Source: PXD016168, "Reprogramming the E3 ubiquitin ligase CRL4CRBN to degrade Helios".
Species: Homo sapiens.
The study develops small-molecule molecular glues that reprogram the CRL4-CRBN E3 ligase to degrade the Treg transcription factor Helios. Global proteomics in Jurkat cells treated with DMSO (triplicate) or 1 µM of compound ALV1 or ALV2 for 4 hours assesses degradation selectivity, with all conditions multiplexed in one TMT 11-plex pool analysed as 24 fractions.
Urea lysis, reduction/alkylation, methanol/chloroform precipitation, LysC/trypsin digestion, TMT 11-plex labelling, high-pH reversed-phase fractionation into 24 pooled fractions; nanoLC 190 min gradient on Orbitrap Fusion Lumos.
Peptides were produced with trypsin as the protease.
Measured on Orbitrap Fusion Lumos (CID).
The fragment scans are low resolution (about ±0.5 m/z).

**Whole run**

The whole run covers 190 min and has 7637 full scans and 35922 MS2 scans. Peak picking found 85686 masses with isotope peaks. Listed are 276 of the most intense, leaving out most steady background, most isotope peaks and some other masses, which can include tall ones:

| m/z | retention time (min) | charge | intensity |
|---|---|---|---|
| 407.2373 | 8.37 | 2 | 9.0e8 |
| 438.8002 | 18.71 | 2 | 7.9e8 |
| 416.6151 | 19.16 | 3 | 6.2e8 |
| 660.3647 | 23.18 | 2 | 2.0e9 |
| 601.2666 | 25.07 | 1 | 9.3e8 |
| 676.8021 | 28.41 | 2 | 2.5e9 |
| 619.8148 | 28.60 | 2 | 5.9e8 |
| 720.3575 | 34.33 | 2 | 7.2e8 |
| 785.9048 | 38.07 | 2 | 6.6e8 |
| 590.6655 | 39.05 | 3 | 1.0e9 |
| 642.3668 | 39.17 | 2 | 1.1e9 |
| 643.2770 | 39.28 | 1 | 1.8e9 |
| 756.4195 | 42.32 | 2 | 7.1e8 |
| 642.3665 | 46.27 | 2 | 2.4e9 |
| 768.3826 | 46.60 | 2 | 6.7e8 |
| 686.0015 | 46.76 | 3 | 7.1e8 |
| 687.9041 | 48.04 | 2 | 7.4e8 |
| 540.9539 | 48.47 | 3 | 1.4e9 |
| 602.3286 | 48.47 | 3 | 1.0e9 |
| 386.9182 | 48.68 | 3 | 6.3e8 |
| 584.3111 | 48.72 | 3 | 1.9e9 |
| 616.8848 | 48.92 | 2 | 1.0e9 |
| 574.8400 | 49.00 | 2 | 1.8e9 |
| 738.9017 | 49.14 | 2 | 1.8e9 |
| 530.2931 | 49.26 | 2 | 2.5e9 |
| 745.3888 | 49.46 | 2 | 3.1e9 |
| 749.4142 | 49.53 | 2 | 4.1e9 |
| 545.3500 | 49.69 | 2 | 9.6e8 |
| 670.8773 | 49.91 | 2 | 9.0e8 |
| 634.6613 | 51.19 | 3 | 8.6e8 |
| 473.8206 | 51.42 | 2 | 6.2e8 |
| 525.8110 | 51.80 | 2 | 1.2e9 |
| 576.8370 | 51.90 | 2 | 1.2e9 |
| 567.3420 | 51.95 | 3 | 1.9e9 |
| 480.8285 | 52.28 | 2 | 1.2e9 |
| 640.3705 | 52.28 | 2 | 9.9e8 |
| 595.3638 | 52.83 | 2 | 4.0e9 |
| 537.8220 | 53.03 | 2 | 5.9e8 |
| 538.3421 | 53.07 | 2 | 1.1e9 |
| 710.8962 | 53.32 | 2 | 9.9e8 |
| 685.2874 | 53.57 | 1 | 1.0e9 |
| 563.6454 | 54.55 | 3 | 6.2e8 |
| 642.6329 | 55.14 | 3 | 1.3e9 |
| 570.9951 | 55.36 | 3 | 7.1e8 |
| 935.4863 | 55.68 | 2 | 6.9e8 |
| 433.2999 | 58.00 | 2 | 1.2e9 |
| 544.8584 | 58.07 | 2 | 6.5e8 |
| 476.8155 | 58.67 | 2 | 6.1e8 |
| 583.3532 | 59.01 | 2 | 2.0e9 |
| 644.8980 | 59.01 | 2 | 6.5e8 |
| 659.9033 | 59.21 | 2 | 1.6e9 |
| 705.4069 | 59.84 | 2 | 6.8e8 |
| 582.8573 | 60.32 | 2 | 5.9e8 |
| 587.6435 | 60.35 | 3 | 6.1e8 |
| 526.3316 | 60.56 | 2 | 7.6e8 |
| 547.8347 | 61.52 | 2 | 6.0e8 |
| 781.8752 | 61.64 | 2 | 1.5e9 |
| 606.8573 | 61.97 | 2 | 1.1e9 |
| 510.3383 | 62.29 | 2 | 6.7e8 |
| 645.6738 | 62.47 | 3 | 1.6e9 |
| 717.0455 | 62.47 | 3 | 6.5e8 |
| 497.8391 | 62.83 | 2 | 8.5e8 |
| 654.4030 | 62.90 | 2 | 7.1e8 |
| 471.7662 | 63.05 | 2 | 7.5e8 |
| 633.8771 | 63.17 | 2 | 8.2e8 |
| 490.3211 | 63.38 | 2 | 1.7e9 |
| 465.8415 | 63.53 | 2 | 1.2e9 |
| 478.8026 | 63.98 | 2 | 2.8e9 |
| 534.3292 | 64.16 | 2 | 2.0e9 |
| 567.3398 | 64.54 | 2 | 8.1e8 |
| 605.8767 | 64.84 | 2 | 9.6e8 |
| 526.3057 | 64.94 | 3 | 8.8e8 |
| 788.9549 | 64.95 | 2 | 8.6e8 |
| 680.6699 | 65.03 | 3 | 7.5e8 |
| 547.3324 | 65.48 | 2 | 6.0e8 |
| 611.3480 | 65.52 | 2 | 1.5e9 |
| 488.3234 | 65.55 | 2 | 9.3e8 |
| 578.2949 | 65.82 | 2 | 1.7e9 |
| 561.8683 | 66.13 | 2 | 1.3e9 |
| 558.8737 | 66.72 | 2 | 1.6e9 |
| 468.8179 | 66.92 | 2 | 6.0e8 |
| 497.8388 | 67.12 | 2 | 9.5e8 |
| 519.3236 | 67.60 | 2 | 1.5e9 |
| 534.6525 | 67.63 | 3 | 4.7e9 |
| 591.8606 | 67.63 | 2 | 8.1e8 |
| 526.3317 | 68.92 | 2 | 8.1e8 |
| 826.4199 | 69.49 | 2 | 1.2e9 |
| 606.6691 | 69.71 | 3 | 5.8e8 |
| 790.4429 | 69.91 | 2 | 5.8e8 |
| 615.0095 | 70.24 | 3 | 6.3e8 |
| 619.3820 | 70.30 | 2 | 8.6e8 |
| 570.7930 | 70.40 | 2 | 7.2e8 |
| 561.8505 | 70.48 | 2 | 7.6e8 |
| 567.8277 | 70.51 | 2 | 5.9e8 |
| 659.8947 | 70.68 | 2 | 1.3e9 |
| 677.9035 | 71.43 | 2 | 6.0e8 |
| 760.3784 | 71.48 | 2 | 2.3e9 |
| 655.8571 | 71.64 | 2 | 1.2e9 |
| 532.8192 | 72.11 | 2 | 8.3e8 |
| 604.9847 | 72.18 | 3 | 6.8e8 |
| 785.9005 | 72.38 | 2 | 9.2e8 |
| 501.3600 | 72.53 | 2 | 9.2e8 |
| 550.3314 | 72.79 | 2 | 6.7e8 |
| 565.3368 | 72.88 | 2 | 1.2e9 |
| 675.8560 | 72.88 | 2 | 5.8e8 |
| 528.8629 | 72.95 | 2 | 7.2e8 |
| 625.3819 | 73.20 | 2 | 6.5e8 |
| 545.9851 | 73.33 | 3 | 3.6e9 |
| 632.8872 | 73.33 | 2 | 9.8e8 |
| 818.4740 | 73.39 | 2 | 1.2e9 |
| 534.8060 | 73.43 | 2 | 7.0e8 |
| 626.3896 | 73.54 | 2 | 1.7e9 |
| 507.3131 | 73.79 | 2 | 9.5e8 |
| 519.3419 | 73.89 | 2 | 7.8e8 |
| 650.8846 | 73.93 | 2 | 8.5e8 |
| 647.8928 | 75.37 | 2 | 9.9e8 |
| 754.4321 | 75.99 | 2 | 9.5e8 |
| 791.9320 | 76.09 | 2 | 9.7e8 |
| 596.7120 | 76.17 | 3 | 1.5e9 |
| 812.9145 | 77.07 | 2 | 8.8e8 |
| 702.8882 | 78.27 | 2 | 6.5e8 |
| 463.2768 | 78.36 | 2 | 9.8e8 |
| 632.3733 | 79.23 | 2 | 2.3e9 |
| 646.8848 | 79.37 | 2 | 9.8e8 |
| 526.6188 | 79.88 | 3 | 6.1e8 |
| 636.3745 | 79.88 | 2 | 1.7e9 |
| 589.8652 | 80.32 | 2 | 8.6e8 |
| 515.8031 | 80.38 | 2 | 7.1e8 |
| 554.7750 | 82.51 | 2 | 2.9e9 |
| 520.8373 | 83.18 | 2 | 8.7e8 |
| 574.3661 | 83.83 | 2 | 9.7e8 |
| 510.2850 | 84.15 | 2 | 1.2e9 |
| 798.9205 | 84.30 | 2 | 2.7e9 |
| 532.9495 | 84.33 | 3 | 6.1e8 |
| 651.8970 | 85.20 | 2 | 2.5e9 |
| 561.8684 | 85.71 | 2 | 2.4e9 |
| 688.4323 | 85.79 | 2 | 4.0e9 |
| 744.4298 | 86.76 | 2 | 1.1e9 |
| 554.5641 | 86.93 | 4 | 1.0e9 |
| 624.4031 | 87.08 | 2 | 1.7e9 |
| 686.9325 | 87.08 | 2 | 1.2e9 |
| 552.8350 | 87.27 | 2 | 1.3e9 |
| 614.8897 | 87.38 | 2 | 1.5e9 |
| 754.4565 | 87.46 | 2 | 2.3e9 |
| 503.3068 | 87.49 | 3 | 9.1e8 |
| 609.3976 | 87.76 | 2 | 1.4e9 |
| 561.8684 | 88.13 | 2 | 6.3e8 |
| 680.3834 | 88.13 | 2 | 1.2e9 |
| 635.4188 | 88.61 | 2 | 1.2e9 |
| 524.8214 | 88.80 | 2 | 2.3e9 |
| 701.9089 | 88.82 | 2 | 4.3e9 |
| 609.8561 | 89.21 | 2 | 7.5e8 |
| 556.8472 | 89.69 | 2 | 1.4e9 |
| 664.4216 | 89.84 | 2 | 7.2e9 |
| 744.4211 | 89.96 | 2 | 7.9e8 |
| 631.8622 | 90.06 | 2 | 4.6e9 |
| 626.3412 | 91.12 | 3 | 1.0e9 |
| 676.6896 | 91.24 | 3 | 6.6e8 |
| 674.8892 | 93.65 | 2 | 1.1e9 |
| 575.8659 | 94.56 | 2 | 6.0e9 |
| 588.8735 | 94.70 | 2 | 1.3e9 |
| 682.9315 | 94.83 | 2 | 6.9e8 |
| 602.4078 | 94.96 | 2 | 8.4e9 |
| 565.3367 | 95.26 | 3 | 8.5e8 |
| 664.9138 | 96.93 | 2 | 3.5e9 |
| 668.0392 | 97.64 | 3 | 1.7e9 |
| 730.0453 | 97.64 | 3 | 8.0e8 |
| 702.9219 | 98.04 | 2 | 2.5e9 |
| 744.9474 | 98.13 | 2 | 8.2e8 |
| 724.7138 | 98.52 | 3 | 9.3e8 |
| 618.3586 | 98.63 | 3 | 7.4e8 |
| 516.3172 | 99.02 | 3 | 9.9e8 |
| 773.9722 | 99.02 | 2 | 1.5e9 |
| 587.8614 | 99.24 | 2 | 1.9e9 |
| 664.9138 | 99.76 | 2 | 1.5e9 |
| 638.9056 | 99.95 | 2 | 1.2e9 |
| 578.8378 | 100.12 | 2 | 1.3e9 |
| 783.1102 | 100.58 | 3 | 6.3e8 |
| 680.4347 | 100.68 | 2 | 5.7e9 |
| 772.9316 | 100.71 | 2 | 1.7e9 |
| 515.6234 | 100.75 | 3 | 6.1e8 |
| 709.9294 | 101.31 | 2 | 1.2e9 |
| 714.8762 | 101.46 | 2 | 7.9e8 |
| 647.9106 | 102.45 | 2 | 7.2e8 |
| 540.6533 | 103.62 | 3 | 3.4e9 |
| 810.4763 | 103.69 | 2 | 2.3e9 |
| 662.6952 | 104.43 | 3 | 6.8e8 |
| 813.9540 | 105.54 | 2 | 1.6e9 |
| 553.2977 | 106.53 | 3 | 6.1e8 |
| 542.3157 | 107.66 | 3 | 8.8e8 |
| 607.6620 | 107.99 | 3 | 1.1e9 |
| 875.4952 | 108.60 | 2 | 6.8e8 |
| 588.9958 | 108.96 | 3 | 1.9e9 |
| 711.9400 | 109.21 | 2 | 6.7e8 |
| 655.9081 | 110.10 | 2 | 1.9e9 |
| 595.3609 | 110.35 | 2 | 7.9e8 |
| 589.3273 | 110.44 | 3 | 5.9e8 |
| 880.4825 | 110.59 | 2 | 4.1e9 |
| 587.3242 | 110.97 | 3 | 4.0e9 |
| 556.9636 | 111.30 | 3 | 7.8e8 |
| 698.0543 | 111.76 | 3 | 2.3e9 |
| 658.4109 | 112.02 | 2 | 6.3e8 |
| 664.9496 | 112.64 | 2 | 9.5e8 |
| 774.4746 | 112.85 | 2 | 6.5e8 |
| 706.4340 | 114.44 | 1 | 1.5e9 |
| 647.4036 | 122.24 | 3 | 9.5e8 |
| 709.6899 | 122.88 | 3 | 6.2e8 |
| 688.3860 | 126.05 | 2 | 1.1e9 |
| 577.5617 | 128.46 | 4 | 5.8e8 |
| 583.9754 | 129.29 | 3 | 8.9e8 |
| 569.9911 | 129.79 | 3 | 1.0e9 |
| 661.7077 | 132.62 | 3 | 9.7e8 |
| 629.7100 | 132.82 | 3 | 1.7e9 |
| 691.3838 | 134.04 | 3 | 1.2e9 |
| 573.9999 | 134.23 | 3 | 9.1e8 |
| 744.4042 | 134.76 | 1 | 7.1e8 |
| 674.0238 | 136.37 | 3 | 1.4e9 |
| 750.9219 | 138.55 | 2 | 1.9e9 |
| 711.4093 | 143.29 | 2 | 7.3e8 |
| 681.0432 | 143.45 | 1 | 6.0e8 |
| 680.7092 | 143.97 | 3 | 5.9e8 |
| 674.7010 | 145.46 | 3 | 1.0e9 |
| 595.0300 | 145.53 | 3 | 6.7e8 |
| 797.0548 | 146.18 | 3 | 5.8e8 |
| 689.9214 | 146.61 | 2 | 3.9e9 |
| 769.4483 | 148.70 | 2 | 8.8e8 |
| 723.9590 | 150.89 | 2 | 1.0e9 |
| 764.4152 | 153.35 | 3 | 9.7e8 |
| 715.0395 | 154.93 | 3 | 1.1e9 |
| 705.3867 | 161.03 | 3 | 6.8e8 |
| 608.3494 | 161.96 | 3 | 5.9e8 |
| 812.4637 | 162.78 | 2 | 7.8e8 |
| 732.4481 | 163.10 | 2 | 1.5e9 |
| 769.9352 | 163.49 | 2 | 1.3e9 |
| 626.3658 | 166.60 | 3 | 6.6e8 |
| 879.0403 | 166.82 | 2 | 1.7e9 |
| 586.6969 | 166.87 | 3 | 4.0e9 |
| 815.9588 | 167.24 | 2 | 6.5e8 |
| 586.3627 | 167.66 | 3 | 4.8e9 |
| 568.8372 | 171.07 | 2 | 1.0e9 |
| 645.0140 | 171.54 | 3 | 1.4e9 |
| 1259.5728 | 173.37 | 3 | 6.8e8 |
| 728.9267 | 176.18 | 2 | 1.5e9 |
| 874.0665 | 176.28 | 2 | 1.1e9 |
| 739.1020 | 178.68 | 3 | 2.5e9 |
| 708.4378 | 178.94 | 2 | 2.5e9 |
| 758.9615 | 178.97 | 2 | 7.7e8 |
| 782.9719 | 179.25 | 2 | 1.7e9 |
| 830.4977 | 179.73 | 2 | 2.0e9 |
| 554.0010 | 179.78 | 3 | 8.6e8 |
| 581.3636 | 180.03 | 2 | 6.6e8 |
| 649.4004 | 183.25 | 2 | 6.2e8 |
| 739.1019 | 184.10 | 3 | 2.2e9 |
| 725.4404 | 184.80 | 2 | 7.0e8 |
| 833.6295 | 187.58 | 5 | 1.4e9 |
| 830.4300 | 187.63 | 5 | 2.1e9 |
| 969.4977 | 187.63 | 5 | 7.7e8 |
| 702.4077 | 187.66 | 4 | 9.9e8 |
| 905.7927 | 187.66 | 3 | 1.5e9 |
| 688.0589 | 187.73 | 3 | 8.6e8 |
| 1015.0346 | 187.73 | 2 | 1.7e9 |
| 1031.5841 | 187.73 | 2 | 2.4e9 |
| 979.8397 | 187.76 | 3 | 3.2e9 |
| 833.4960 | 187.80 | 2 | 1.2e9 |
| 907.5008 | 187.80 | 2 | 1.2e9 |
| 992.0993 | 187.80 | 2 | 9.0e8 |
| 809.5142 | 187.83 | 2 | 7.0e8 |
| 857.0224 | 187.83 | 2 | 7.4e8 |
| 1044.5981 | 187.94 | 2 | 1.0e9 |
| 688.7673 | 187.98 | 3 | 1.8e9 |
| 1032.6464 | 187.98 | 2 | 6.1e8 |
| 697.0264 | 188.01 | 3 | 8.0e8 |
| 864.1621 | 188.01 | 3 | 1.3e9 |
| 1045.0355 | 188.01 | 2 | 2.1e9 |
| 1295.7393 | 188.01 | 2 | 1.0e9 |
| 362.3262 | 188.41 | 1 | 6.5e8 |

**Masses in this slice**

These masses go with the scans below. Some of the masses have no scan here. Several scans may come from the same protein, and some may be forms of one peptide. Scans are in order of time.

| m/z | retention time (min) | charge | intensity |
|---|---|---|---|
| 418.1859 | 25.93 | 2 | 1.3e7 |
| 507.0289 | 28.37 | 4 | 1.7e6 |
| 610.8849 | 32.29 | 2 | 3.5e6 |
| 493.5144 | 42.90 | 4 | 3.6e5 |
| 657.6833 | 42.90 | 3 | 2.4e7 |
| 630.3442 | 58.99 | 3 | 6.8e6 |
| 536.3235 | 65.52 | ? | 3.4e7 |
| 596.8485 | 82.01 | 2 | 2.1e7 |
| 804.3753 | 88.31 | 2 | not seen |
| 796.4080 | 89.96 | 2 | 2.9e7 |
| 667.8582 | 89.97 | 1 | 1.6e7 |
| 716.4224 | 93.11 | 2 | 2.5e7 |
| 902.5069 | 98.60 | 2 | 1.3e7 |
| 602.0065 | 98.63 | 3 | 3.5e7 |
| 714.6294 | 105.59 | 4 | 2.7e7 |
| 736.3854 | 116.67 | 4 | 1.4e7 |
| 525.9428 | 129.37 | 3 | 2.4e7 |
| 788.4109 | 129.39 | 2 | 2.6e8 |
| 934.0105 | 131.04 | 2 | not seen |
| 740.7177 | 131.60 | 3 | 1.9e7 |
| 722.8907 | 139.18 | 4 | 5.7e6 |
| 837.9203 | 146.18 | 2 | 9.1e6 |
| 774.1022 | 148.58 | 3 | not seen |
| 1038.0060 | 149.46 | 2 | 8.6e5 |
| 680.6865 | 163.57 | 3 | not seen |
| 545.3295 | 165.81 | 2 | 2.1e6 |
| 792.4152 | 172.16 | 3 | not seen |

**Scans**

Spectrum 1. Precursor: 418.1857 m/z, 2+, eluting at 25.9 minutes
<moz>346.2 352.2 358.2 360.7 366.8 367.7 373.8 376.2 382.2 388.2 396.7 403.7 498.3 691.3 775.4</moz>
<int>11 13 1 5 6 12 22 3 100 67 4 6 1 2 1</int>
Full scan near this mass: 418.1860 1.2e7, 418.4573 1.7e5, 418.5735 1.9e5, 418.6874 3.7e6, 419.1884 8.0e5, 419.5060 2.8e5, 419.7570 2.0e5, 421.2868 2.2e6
Suggested sequence: unknown

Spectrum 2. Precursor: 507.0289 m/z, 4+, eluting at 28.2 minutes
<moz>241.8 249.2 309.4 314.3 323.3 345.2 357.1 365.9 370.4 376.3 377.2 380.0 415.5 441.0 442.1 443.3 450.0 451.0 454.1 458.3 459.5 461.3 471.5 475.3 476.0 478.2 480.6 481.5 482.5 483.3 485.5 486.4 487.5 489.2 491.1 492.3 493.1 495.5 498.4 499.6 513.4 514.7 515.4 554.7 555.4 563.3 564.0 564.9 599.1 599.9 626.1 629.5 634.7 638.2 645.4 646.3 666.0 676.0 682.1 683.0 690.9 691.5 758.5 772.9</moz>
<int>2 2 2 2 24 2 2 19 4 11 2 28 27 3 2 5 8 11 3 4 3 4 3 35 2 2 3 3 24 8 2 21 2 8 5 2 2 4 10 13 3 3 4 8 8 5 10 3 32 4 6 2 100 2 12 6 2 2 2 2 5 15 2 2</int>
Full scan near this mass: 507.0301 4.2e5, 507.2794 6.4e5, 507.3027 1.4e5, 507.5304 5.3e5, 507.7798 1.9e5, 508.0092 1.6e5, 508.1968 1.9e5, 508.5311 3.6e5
Suggested sequence: (+229.16)-DHYIAAQVEQQHK(+229.16) - 0.99
Source protein: Cyclin-T2 (CCNT2, O60583)
Explained peaks: 323.3 b3^2, 376.3 y1, 377.2 y1+i, 380.0 b4^2, 415.5 b5^2, 451.0 b6^2, 482.5 b2, 483.3 b2+i, 499.6 y6^2, 513.4 y2, 599.1 y8^2, 634.7 y9^2, 645.4 b3, 646.3 b3+i

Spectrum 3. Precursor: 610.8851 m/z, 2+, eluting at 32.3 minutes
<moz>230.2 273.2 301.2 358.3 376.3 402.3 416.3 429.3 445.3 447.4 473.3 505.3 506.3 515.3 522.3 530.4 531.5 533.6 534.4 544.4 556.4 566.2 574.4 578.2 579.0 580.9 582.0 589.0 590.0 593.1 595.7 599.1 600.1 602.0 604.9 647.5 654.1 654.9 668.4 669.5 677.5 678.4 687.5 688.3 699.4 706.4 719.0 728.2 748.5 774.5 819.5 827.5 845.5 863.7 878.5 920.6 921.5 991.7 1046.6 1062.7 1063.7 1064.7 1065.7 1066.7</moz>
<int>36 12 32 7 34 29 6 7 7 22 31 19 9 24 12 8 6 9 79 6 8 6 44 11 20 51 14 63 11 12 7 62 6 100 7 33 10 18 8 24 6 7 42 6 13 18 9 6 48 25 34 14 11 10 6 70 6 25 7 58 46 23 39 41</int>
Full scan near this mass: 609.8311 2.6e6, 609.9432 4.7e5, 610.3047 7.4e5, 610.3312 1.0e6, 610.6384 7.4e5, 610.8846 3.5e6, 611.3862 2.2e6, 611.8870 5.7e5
Suggested sequence: (+229.16)-ATATISAK(+229.16) - 0.99
Source protein: WW domain-binding protein 11 (WBP11, Q9Y2W2)
Explained peaks: 273.2 a1, 301.2 b1, 358.3 y1-H2O, 376.3 y1, 402.3 b2, 429.3 y2-H2O, 445.3 a3, 447.4 y2, 473.3 b3, 534.4 y3, 556.4 b4-H2O, 574.4 b4, 602.0 precursor-H2O^2, 647.5 y4, 669.5 b5-H2O, 687.5 b5, 688.3 b5+i, 748.5 y5, 774.5 b6, 819.5 y6, 827.5 b7-H2O, 845.5 b7, 920.6 y7, 921.5 y7+i

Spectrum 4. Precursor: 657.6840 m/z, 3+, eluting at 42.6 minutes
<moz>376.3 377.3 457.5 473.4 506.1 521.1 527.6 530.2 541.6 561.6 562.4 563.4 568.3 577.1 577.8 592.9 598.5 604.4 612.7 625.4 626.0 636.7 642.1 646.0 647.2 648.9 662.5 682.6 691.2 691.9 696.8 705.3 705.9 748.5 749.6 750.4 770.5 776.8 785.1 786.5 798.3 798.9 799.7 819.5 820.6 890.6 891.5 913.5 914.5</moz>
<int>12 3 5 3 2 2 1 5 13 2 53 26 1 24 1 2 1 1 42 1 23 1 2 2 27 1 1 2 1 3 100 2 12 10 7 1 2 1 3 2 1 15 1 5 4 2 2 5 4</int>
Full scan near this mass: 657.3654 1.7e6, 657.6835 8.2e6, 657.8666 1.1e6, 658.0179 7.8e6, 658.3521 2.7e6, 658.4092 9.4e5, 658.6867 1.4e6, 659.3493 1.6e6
Suggested sequence: (+229.16)-EHSSDQPAAASVWK(+229.16) - 0.99
Source protein: E3 ubiquitin-protein transferase MAEA (MAEA, Q7L5Y9)
Explained peaks: 376.3 y1, 377.3 y1+i, 541.6 b8^2, 562.4 y2, 563.4 y2+i, 577.1 b9^2, 612.7 b10^2, 647.2 b11-H2O^2 or b11-NH3^2, 696.8 b12-H2O^2 or b12-NH3^2, 705.3 b12^2, 748.5 y4, 819.5 y5, 913.5 b6, 914.5 b6+i

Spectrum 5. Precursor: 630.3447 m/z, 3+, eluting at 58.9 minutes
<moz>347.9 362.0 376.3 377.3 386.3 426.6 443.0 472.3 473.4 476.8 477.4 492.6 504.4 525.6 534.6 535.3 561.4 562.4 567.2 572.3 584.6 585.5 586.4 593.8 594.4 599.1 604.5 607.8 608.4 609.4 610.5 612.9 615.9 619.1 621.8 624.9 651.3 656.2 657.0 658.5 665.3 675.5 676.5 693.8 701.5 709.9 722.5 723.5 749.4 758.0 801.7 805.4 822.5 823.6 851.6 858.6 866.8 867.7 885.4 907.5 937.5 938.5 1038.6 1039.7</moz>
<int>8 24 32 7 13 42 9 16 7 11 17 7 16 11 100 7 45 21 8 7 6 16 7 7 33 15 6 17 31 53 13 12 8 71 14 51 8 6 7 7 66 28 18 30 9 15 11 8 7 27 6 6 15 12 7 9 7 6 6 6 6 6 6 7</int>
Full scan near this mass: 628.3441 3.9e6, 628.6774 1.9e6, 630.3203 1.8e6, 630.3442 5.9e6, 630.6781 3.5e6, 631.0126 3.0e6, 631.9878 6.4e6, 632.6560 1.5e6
Suggested sequence: (+229.16)-IELHETDFNGQK(+229.16) - 0.99
Source protein: Calcipressin-3 (RCAN3, Q9UKA8)
Explained peaks: 362.0 b4^2, 376.3 y1, 377.3 y1+i, 426.6 b5^2, 472.3 b2, 473.4 b2+i, 476.8 b6^2, 504.4 y2, 525.6 b7-H2O^2, 534.6 b7^2, 561.4 y3, 562.4 y3+i, 584.6 y8^2, 585.5 b3, 586.4 b3+i, 607.8 b8^2, 658.5 y4-NH3, 665.3 b9^2, 675.5 y4, 693.8 b10^2, 709.9 y10^2, 722.5 b4, 805.4 y5-NH3, 822.5 y5, 851.6 b5, 937.5 y6, 1038.6 y7

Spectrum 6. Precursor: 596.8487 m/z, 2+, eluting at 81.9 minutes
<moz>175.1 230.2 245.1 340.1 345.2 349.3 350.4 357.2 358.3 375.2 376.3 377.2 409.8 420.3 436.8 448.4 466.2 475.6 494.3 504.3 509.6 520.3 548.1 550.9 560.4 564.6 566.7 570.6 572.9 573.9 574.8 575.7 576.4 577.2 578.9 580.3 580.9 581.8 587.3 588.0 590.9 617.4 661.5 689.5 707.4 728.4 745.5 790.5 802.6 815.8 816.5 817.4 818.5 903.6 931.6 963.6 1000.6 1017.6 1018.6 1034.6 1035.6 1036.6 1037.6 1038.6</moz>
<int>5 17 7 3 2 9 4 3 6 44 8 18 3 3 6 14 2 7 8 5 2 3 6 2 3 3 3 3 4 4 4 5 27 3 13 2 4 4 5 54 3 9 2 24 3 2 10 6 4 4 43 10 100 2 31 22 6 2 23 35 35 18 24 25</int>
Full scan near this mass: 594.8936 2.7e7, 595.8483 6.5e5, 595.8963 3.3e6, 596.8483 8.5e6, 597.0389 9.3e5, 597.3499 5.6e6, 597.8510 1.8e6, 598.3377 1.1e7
Suggested sequence: (+229.16)-FAQLELSR - 0.99
Source protein: Protein arginine N-methyltransferase 6 (PRMT6, Q96LA8)
Explained peaks: 175.1 y1, 245.1 y2-NH3, 349.3 a1, 357.2 y3-H2O, 358.3 y3-NH3, 375.2 y3, 376.3 y3+i, 377.2 b1, 420.3 a2, 448.4 b2, 504.3 y4, 576.4 b3, 577.2 b3+i, 588.0 precursor-H2O^2, 617.4 y5, 661.5 a4, 689.5 b4, 728.4 y6-NH3, 745.5 y6, 790.5 a5, 816.5 y7, 817.4 y7+i, 818.5 b5, 903.6 a6, 931.6 b6, 1000.6 b7-H2O, 1018.6 b7

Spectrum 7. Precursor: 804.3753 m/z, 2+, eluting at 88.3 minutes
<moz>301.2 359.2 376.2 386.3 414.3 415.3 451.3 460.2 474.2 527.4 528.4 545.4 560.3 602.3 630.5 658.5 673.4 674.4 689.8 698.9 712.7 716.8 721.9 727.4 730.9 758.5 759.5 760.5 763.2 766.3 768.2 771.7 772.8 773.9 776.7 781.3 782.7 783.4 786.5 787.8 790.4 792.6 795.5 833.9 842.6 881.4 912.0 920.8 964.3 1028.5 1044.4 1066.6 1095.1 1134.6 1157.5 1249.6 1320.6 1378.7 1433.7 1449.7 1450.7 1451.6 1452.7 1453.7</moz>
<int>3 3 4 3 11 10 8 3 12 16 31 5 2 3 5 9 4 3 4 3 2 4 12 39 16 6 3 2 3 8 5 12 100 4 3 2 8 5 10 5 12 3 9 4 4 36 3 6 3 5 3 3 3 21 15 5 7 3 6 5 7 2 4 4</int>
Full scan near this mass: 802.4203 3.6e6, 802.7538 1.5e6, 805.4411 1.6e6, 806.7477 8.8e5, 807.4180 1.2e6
Suggested sequence: (+229.16)-EDYEDFEYIR - 0.99
Source protein: Adipocyte enhancer-binding protein 1 (AEBP1, Q8IUX7)
Explained peaks: 359.2 b1, 451.3 y3, 474.2 b2, 727.4 y5, 766.3 b4, 795.5 precursor-H2O^2, 842.6 y6, 881.4 b5, 1028.5 b6, 1134.6 y8, 1157.5 b7, 1249.6 y9, 1320.6 b8, 1433.7 b9

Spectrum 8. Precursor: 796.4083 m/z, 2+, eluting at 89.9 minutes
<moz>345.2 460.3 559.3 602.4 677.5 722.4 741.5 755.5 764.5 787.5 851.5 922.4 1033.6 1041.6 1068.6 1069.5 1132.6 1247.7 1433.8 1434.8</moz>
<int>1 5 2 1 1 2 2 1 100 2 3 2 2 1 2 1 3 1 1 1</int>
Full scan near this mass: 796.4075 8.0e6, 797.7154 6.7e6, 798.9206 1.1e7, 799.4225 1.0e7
Suggested sequence: (+229.16)-DDVYEAFM(+15.99)K(+229.16) - 0.90
Source protein: WW domain-binding protein 11 (WBP11, Q9Y2W2)
Explained peaks: 345.2 b1, 460.3 b2, 559.3 b3, 722.4 b4, 787.5 precursor-H2O^2, 851.5 b5, 922.4 b6, 1132.6 y7

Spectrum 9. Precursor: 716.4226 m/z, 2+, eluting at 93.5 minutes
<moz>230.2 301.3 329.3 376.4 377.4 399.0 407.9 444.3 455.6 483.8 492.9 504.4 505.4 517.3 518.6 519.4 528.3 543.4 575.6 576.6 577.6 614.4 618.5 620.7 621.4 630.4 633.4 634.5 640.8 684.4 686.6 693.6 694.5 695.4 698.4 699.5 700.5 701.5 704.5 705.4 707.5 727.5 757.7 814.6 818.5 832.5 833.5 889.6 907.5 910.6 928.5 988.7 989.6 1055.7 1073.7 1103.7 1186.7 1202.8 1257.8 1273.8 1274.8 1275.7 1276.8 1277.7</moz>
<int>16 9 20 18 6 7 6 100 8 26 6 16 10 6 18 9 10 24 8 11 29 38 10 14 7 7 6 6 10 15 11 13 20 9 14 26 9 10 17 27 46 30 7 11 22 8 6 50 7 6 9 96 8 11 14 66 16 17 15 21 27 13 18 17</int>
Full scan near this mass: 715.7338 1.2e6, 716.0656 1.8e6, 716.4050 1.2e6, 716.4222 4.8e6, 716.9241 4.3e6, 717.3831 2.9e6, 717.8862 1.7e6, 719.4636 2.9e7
Suggested sequence: (+229.16)-VDVAISTSALAR - 0.99
Source protein: COMM domain-containing protein 5 (COMMD5, Q9GZQ3)
Explained peaks: 301.3 a1, 329.3 b1, 444.3 b2, 517.3 y5, 543.4 b3, 614.4 b4, 618.5 y6, 699.5 a5, 705.4 y7, 707.5 precursor-H2O^2, 727.5 b5, 814.6 b6, 818.5 y8, 889.6 y9, 988.7 y10, 989.6 y10+i, 1055.7 b9-H2O, 1073.7 b9, 1103.7 y11, 1186.7 b10, 1257.8 b11

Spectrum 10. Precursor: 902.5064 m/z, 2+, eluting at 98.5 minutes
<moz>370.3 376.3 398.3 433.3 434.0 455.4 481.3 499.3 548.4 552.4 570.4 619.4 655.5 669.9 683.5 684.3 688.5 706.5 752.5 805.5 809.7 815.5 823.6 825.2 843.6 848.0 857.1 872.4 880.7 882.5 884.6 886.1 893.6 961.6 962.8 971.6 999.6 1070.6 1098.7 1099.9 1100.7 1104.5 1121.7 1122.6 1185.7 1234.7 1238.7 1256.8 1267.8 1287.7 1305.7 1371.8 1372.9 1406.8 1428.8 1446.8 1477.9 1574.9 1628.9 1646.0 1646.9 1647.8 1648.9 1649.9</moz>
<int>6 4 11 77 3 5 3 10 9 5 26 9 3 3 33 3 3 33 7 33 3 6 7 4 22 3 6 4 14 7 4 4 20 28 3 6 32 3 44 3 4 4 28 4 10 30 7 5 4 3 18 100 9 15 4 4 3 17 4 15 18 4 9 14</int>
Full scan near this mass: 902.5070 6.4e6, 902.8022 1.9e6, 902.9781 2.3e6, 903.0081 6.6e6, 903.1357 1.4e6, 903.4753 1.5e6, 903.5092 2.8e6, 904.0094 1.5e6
Suggested sequence: (+229.16)-PATALC(+57.02)GVVSADGK(+229.16) - 0.99
Source protein: Sister chromatid cohesion protein PDS5 homolog A (PDS5A, Q29RF7)
Explained peaks: 370.3 a2, 376.3 y1, 398.3 b2, 433.3 y2, 499.3 b3, 548.4 y3, 552.4 b4-H2O, 570.4 b4, 619.4 y4, 655.5 a5, 683.5 b5, 684.3 b5+i, 688.5 y5-H2O, 706.5 y5, 805.5 y6, 815.5 a6, 843.6 b6, 882.5 b7-H2O, 893.6 precursor-H2O^2, 961.6 y8, 962.8 y8+i, 971.6 a8, 999.6 b8, 1070.6 a9, 1098.7 b9, 1104.5 y9-NH3, 1121.7 y9, 1122.6 y9+i, 1185.7 b10, 1234.7 y10, 1238.7 b11-H2O, 1256.8 b11, 1287.7 y11-H2O, 1305.7 y11, 1371.8 b12, 1372.9 b12+i, 1406.8 y12, 1428.8 b13, 1477.9 y13

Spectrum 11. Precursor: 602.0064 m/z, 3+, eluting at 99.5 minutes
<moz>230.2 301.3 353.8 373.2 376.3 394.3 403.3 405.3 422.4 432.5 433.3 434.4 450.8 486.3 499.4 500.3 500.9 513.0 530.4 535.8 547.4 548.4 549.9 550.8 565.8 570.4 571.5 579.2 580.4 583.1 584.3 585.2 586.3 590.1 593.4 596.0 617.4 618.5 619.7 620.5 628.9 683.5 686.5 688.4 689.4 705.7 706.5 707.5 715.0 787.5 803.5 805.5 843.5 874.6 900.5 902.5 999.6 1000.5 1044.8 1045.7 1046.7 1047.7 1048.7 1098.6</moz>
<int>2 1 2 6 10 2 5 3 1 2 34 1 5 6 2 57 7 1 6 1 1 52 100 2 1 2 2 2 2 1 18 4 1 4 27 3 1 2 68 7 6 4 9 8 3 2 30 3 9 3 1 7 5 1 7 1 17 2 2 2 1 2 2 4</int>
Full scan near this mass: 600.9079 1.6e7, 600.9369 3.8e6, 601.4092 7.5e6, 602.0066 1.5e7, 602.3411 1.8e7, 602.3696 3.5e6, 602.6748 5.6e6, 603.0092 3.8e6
Same neutral mass as scan 10, in a different charge state. Shared peaks include scan 10's b6, b8, b9, y1, y2, y3, y5 and y6.
Suggested sequence: (+229.16)-PATALC(+57.02)GVVSADGK(+229.16) - 0.99
Source protein: Sister chromatid cohesion protein PDS5 homolog A (PDS5A, Q29RF7)
Explained peaks: 353.8 y5^2, 376.3 y1, 403.3 y6^2, 433.3 y2, 434.4 y2+i, 450.8 b7^2, 500.3 b8^2, 530.4 y3-H2O, 548.4 y3, 549.9 b9^2, 570.4 b4, 584.3 b10-H2O^2, 593.4 b10^2, 619.7 b11-H2O^2, 628.9 b11^2, 683.5 b5, 686.5 b12^2, 688.4 y5-H2O, 689.4 y5-H2O+i, 706.5 y5, 707.5 y5+i, 715.0 b13^2, 787.5 y6-H2O, 805.5 y6, 843.5 b6, 900.5 b7, 999.6 b8, 1000.5 b8+i, 1098.6 b9

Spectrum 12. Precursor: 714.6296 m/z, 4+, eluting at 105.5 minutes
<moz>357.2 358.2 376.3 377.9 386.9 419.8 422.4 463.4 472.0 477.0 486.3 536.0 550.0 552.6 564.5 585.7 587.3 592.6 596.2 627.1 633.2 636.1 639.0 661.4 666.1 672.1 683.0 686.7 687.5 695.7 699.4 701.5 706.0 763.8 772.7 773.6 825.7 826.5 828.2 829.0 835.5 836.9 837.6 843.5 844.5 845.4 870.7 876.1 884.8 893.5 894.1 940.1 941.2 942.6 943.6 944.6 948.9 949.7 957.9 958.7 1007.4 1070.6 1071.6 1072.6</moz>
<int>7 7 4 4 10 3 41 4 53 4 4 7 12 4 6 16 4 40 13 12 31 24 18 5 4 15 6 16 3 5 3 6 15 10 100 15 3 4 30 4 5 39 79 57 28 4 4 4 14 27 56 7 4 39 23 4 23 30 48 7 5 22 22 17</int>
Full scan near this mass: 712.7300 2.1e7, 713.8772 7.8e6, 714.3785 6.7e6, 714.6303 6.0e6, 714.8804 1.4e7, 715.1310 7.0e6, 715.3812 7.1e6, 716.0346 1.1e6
Suggested sequence: (+229.16)-LEDGQAVQLEDGTTAFIHHTSK(+229.16) - 0.99
Source protein: Zinc finger protein 143 (ZNF143, P52747)
Explained peaks: 376.3 y1, 386.9 b5^2, 419.8 y5^2, 463.4 y2, 472.0 b7^2, 550.0 y7^2, 564.5 y3, 585.7 y8^2, 587.3 b3, 596.2 y14^3, 636.1 y9^2, 639.0 y15^3, 672.1 y16^3, 686.7 y10^2, 701.5 y4, 772.7 y12^2, 826.5 b6-NH3, 836.9 y13^2, 843.5 b6, 844.5 b6+i, 893.5 y14^2, 942.6 b7, 943.6 b7+i, 957.9 y15^2, 1070.6 b8

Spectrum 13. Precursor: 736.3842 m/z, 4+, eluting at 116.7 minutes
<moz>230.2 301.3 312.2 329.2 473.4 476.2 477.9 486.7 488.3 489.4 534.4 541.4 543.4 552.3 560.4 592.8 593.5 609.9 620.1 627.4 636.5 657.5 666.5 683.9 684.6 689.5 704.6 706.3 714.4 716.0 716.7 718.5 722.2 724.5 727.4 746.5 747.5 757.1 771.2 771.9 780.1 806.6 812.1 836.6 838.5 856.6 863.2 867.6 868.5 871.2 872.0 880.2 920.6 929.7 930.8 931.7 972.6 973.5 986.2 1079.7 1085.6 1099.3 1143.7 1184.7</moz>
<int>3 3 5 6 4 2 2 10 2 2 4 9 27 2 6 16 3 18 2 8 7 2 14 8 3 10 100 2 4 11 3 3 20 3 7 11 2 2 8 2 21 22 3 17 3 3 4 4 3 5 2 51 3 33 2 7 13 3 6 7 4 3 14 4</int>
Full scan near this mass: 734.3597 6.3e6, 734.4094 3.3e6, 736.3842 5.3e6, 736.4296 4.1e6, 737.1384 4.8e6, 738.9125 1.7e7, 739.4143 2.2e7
Suggested sequence: (+229.16)-TSAAEGPELVSLQVLDQHPVGTGDHR - 0.99
Source protein: MHC class I polypeptide-related sequence B (MICB, Q29980)
Explained peaks: 312.2 y2, 486.7 b8^2, 488.3 y9^2, 560.4 b4, 592.8 b10^2, 609.9 y11^2, 666.5 y12^2, 689.5 b5, 716.0 y13^2, 746.5 b6, 747.5 b6+i, 771.2 y14-H2O^2, 780.1 y14^2, 806.6 b14^2, 836.6 y15^2, 838.5 y8, 863.2 b15^2, 880.2 y16^2, 929.7 y17^2, 972.6 b8, 973.5 b8+i, 986.2 y18^2, 1099.3 y20^2, 1184.7 b10

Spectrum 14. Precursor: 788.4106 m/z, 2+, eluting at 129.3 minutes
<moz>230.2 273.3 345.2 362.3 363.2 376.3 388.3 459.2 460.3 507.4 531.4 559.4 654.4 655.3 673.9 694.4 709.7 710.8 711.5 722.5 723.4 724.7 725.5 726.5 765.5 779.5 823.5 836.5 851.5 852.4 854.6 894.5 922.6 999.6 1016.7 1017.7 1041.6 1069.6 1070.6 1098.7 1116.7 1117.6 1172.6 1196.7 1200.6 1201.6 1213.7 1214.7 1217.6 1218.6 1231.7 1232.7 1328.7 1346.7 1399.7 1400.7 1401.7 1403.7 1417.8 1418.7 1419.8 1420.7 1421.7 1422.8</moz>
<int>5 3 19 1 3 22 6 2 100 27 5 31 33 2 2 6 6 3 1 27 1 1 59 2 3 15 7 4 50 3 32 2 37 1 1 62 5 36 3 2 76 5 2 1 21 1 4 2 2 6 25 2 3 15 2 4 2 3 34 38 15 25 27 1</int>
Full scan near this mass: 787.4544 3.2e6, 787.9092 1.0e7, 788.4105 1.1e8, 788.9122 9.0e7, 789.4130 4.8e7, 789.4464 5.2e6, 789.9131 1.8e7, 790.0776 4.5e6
Against scan 8, the neutral mass is about 16.00 Da lighter. Shared peaks include scan 8's b1, b2, b3, b4, b5 and b6. Shifted by that mass: scan 8's y7 to 1116.7.
Suggested sequence: (+229.16)-DDVYEAFMK(+229.16) - 0.99
Source protein: WW domain-binding protein 11 (WBP11, Q9Y2W2)
Explained peaks: 345.2 b1, 363.2 y4^2, 376.3 y1, 460.3 b2, 507.4 y2, 531.4 a3, 559.4 b3, 654.4 y3, 655.3 y3+i, 694.4 a4, 722.5 b4, 723.4 b4+i, 725.5 y4, 726.5 y4+i, 779.5 precursor-H2O^2, 823.5 a5, 836.5 y5-H2O, 851.5 b5, 852.4 b5+i, 854.6 y5, 894.5 a6, 922.6 b6, 999.6 y6-H2O, 1017.7 y6, 1041.6 a7, 1069.6 b7, 1070.6 b7+i, 1098.7 y7-H2O, 1116.7 y7, 1117.6 y7+i, 1172.6 a8, 1200.6 b8, 1201.6 b8+i, 1213.7 y8-H2O, 1231.7 y8, 1232.7 y8+i

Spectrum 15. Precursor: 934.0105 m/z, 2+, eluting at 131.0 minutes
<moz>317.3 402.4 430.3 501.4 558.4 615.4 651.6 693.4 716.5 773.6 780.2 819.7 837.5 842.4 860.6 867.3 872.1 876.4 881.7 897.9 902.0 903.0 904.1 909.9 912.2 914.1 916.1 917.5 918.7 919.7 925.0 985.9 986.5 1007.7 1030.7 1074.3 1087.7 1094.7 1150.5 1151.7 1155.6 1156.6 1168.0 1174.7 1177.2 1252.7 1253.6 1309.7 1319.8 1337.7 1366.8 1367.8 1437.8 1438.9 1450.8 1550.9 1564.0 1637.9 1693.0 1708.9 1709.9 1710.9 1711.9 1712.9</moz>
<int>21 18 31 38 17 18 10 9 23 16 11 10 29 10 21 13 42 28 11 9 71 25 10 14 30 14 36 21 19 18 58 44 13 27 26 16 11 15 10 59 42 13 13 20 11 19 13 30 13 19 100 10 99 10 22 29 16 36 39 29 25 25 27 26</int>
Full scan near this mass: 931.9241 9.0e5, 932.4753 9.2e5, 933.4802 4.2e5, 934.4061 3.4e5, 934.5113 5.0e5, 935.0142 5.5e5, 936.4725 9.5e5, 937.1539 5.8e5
Suggested sequence: (+229.16)-SIAGGTGSGLGSYLLER - 0.99
Source protein: Tubulin gamma-2 chain (TUBG2, Q9NRH3) (or a close relative)
Explained peaks: 317.3 b1, 402.4 a2, 430.3 b2, 501.4 b3, 558.4 b4, 615.4 b5, 693.4 y5, 716.5 b6, 773.6 b7, 837.5 y7, 860.6 b8, 917.5 b9, 925.0 precursor-H2O^2, 1007.7 y9, 1030.7 b10, 1087.7 b11, 1094.7 y10, 1151.7 y11, 1174.7 b12, 1252.7 y12, 1253.6 y12+i, 1309.7 y13, 1319.8 b13-H2O, 1337.7 b13, 1366.8 y14, 1367.8 y14+i, 1437.8 y15, 1438.9 y15+i, 1450.8 b14, 1550.9 y16, 1564.0 b15, 1693.0 b16

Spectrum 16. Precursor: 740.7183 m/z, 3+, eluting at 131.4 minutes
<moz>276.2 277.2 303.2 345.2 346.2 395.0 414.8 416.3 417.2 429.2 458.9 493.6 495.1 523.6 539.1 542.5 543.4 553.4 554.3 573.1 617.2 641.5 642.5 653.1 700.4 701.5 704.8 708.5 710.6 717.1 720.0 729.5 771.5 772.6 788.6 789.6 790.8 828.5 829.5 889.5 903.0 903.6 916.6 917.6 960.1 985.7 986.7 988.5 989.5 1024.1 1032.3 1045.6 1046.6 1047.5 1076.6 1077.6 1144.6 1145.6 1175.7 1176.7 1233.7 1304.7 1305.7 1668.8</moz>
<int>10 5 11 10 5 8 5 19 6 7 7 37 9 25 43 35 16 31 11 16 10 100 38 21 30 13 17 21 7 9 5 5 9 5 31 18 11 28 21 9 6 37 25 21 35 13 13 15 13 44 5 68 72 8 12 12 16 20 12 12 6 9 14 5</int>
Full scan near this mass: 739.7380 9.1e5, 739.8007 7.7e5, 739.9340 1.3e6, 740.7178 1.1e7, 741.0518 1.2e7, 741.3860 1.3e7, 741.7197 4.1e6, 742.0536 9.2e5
Suggested sequence: (+229.16)-QALVFQC(+57.02)VGC(+57.02)GAFHLQR - 0.99
Source protein: tRNA (guanine(26)-N(2))-dimethyltransferase (TRMT1, Q9NXH9)
Explained peaks: 303.2 y2, 395.0 b5^2, 414.8 y7^2, 416.3 y3, 417.2 y3+i, 429.2 b2, 458.9 b6^2, 495.1 y8^2, 523.6 y9^2, 539.1 b7^2, 542.5 b3, 543.4 b3+i, 553.4 y4, 554.3 y4+i, 573.1 y10^2, 617.2 b9^2, 641.5 b4, 642.5 b4+i, 653.1 y11^2, 700.4 y5, 701.5 y5+i, 717.1 y12^2, 771.5 y6, 772.6 y6+i, 788.6 b5, 789.6 b5+i, 828.5 y7, 903.0 b14^2, 916.6 b6, 988.5 y8, 1045.6 y9, 1076.6 b7, 1144.6 y10, 1175.7 b8, 1304.7 y11

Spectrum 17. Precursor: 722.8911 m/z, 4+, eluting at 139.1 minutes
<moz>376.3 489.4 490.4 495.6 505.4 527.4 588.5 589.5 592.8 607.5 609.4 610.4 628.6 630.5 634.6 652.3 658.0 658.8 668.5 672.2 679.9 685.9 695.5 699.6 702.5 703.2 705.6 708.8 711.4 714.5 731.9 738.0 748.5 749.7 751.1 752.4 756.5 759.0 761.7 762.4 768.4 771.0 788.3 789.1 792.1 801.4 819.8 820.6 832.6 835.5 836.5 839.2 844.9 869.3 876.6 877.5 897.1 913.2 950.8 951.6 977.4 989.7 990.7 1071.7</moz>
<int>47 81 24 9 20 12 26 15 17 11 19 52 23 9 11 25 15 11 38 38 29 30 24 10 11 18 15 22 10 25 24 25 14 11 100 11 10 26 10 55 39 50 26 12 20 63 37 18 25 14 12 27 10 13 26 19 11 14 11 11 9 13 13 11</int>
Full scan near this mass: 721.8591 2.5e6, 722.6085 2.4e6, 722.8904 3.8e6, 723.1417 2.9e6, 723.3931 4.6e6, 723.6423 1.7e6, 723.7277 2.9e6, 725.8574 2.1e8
Suggested sequence: (+229.16)-YLTPGDIYVHADLHGATSC(+57.02)VIK(+229.16) - 0.99
Source protein: Ribosome quality control complex subunit NEMF (NEMF, O60524)
Explained peaks: 376.3 y1, 489.4 y2, 490.4 y2+i, 588.5 y3, 607.5 b3, 748.5 y4, 751.1 y12^2, 761.7 b5 or y19^3, 819.8 y13^2, 835.5 y5, 869.3 y14^2, 876.6 b6, 913.2 b14^2, 950.8 y15^2, 977.4 b16^2, 989.7 b7 or y7-H2O

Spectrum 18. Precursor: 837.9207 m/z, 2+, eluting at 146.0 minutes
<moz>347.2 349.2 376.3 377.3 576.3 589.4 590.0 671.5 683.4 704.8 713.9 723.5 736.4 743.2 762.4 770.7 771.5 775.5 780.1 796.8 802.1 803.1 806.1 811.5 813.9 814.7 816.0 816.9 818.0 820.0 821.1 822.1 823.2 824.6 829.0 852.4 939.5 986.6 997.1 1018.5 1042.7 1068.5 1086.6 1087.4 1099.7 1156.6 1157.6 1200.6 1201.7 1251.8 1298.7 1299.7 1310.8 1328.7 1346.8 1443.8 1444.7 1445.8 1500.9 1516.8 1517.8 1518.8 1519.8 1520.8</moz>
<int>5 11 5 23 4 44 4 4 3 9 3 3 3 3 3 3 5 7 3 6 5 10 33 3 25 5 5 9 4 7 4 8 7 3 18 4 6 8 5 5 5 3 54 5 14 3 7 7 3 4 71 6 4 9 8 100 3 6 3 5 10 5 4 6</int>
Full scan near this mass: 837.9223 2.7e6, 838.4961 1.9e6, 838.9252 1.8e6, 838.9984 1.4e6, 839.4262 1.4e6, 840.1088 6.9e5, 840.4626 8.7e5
Suggested sequence: (+229.16)-FPDFSYITQN(+0.98)GR - 0.99
Source protein: Integrator complex subunit 11 (INTS11, Q5TA45)
Explained peaks: 347.2 y3, 349.2 a1, 377.3 b1, 576.3 y5, 589.4 b3, 736.4 b4, 829.0 precursor-H2O^2, 852.4 y7, 939.5 y8, 986.6 b6, 1068.5 y9-H2O, 1086.6 y9, 1099.7 b7, 1200.6 b8, 1298.7 y11, 1299.7 y11+i, 1310.8 b9-H2O, 1328.7 b9, 1443.8 b10, 1444.7 b10+i, 1500.9 b11

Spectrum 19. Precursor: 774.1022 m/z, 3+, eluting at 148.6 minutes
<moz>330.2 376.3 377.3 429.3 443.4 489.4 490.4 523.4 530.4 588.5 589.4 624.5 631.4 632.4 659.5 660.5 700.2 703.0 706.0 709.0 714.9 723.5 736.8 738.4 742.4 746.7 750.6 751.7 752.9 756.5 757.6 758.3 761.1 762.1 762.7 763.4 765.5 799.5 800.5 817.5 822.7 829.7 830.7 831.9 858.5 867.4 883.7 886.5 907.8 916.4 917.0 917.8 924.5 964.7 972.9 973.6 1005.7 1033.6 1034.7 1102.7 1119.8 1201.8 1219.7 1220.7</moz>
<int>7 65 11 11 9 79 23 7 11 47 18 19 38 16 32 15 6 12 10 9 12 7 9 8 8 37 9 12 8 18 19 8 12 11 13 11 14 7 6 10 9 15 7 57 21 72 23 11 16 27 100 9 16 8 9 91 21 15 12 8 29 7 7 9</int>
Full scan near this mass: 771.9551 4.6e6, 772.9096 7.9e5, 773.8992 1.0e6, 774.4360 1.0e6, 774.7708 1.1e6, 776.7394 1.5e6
Suggested sequence: (+229.16)-NVSTPSAFGEGQSGLAVLK(+229.16) - 0.99
Source protein: DNA polymerase zeta catalytic subunit (REV3L, O60673)
Explained peaks: 330.2 y4^2, 376.3 y1, 377.3 y1+i, 443.4 b2, 489.4 y2, 490.4 y2+i, 530.4 b3, 588.5 y3, 589.4 y3+i, 631.4 b4, 632.4 b4+i, 659.5 y4, 660.5 y4+i, 703.0 b12^2, 709.0 y12-H2O^2, 746.7 b13^2, 822.7 b15-H2O^2, 829.7 y6, 830.7 y6+i, 831.9 b15^2, 867.4 b16^2, 886.5 b7, 916.4 b17^2, 1033.6 b8, 1034.7 b8+i, 1201.8 b10-H2O, 1219.7 b10

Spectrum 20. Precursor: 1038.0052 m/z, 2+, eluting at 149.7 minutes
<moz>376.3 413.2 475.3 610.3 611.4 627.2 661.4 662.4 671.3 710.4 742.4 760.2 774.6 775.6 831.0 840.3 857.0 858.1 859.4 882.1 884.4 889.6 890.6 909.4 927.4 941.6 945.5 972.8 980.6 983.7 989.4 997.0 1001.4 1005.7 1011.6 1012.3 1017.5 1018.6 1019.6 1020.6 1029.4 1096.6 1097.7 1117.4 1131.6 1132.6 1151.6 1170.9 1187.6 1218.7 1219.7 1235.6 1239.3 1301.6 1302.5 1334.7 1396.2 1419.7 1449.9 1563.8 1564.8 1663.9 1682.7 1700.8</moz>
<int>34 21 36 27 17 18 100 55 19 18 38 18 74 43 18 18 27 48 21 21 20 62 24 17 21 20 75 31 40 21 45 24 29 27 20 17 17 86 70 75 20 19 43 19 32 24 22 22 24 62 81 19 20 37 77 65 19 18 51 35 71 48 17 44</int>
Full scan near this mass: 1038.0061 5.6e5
Suggested sequence: WPEVDDDSIEDLGEVK(+229.16) - 0.99
Source protein: Density-regulated protein (DENR, O43583)
Explained peaks: 376.3 y1, 413.2 b3, 475.3 y2, 610.3 b5-NH3 or y9^2, 661.4 y4, 662.4 y4+i, 742.4 b6, 774.6 y5, 775.6 y5+i, 840.3 b7-NH3, 889.6 y6, 890.6 y6+i, 1018.6 y7, 1019.6 y7+i, 1131.6 y8, 1132.6 y8+i, 1218.7 y9, 1301.6 b11, 1563.8 y12

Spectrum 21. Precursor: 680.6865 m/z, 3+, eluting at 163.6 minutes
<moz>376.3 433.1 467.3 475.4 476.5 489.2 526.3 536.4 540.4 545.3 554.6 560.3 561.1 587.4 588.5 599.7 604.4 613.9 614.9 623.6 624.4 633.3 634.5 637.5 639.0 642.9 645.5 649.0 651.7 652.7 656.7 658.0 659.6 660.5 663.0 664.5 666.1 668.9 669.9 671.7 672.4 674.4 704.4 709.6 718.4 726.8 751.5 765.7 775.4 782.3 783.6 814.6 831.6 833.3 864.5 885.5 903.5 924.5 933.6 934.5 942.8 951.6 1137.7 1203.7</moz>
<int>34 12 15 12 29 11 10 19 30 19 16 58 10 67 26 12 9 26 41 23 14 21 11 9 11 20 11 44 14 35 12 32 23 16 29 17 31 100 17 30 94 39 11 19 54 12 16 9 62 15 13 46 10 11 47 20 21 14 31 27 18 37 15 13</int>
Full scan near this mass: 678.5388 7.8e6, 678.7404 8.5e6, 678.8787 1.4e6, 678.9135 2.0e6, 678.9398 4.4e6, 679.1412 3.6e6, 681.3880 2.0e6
Suggested sequence: (+229.16)-M(+15.99)FIGGLSWQTSPDSLR - 0.99
Source protein: RNA-binding protein Musashi homolog 2 (MSI2, Q96DH6)
Explained peaks: 545.3 y9^2, 560.3 b8-H2O^2, 587.4 y5, 588.5 y5+i, 637.5 b3, 645.5 y11^2, 674.4 y6, 718.4 b11-H2O^2, 751.5 b5, 775.4 y7, 864.5 b6, 885.5 y8-H2O, 903.5 y8, 924.5 b15-H2O^2, 933.6 b15^2 or b7-H2O, 951.6 b7, 1137.7 b8

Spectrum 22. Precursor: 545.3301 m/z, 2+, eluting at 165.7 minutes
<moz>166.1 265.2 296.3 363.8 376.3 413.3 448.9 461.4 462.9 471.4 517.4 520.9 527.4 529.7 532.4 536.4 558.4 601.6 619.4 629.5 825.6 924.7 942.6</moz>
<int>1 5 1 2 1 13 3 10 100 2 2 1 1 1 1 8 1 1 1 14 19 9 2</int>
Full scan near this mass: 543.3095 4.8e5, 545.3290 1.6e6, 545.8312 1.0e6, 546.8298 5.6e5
Suggested sequence: (+229.16)-AGISAPVVF - 0.99
Source protein: EKC/KEOPS complex subunit TP53RK (TP53RK, Q96S44)
Explained peaks: 265.2 y2, 461.4 y4, 471.4 b3, 536.4 precursor-H2O^2, 558.4 b4, 629.5 b5, 825.6 b7, 924.7 b8

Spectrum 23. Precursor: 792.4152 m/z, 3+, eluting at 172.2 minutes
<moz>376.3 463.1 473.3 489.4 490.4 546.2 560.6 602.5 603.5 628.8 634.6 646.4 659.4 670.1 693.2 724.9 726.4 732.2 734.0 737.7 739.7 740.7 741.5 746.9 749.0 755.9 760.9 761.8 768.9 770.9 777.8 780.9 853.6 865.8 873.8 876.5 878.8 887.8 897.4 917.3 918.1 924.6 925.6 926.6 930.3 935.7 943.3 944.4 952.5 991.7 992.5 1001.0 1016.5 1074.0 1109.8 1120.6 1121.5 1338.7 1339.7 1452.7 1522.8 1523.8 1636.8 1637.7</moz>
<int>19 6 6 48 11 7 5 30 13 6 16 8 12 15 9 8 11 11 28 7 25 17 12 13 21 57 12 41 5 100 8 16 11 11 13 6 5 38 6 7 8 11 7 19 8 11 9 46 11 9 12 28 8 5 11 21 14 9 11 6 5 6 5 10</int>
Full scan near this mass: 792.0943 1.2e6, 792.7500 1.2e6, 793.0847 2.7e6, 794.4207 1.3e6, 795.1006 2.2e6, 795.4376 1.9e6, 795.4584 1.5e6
Suggested sequence: (+229.16)-DGMLDDDEFALANHLIK(+229.16) - 0.99
Source protein: EH domain-containing protein 3 (EHD3, Q9NZN3)
Explained peaks: 376.3 y1, 463.1 y6^2, 489.4 y2, 490.4 y2+i, 602.5 y3, 603.5 y3+i, 628.8 y9^2, 634.6 b9^2, 646.4 b4, 670.1 b10^2, 693.2 y10^2, 726.4 b11^2, 739.7 y4, 761.8 b12^2, 853.6 y5, 865.8 y13^2, 876.5 b6, 887.8 b14^2, 924.6 y6, 925.6 y6+i, 944.4 b15^2, 991.7 b16-H2O^2 or b7, 1001.0 b16^2, 1016.5 y16^2, 1120.6 b8, 1121.5 b8+i, 1338.7 b10, 1522.8 b12, 1523.8 b12+i, 1636.8 b13

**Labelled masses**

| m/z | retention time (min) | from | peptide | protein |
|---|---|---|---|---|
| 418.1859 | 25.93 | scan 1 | unknown | - |
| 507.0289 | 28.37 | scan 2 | (+229.16)-DHYIAAQVEQQHK(+229.16) | CCNT2 |
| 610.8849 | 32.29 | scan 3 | (+229.16)-ATATISAK(+229.16) | WBP11 |
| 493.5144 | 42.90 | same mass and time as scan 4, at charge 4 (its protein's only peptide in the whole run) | (+229.16)-EHSSDQPAAASVWK(+229.16) | MAEA (rests on one peptide) |
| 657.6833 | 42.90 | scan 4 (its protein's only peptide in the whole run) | (+229.16)-EHSSDQPAAASVWK(+229.16) | MAEA (rests on one peptide) |
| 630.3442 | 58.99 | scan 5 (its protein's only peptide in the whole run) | (+229.16)-IELHETDFNGQK(+229.16) | RCAN3 (rests on one peptide) |
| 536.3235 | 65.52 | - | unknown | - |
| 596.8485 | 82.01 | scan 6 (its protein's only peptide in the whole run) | (+229.16)-FAQLELSR | PRMT6 (rests on one peptide) |
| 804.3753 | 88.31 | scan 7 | (+229.16)-EDYEDFEYIR | AEBP1 |
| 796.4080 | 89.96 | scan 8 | (+229.16)-DDVYEAFM(+15.99)K(+229.16) | WBP11 |
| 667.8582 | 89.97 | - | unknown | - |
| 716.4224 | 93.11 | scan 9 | (+229.16)-VDVAISTSALAR | COMMD5 |
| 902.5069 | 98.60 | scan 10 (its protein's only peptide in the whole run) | (+229.16)-PATALC(+57.02)GVVSADGK(+229.16) | PDS5A (rests on one peptide) |
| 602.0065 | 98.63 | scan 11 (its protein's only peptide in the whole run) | (+229.16)-PATALC(+57.02)GVVSADGK(+229.16) | PDS5A (rests on one peptide) |
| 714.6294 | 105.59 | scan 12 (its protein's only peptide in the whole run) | (+229.16)-LEDGQAVQLEDGTTAFIHHTSK(+229.16) | ZNF143 (rests on one peptide) |
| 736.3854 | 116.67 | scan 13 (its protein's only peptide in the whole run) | (+229.16)-TSAAEGPELVSLQVLDQHPVGTGDHR | MICB (rests on one peptide) |
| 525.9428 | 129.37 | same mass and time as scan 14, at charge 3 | (+229.16)-DDVYEAFMK(+229.16) | WBP11 |
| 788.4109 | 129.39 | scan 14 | (+229.16)-DDVYEAFMK(+229.16) | WBP11 |
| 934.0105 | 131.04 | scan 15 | (+229.16)-SIAGGTGSGLGSYLLER | TUBG2 (or a close relative) |
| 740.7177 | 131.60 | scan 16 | (+229.16)-QALVFQC(+57.02)VGC(+57.02)GAFHLQR | TRMT1 |
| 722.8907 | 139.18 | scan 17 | (+229.16)-YLTPGDIYVHADLHGATSC(+57.02)VIK(+229.16) | NEMF |
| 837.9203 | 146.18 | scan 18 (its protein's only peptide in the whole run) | (+229.16)-FPDFSYITQN(+0.98)GR | INTS11 (rests on one peptide) |
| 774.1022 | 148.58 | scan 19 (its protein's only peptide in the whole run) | (+229.16)-NVSTPSAFGEGQSGLAVLK(+229.16) | REV3L (rests on one peptide) |
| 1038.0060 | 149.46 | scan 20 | WPEVDDDSIEDLGEVK(+229.16) | DENR |
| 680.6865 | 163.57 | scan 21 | (+229.16)-M(+15.99)FIGGLSWQTSPDSLR | MSI2 |
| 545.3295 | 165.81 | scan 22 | (+229.16)-AGISAPVVF | TP53RK |
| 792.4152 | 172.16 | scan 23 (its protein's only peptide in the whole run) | (+229.16)-DGMLDDDEFALANHLIK(+229.16) | EHD3 (rests on one peptide) |

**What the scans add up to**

- Scans 3, 8 and 14: 2 peptides of WW domain-binding protein 11 (WBP11, Q9Y2W2). These scans cover residues 558-565 and 627-635 of its 641 residues.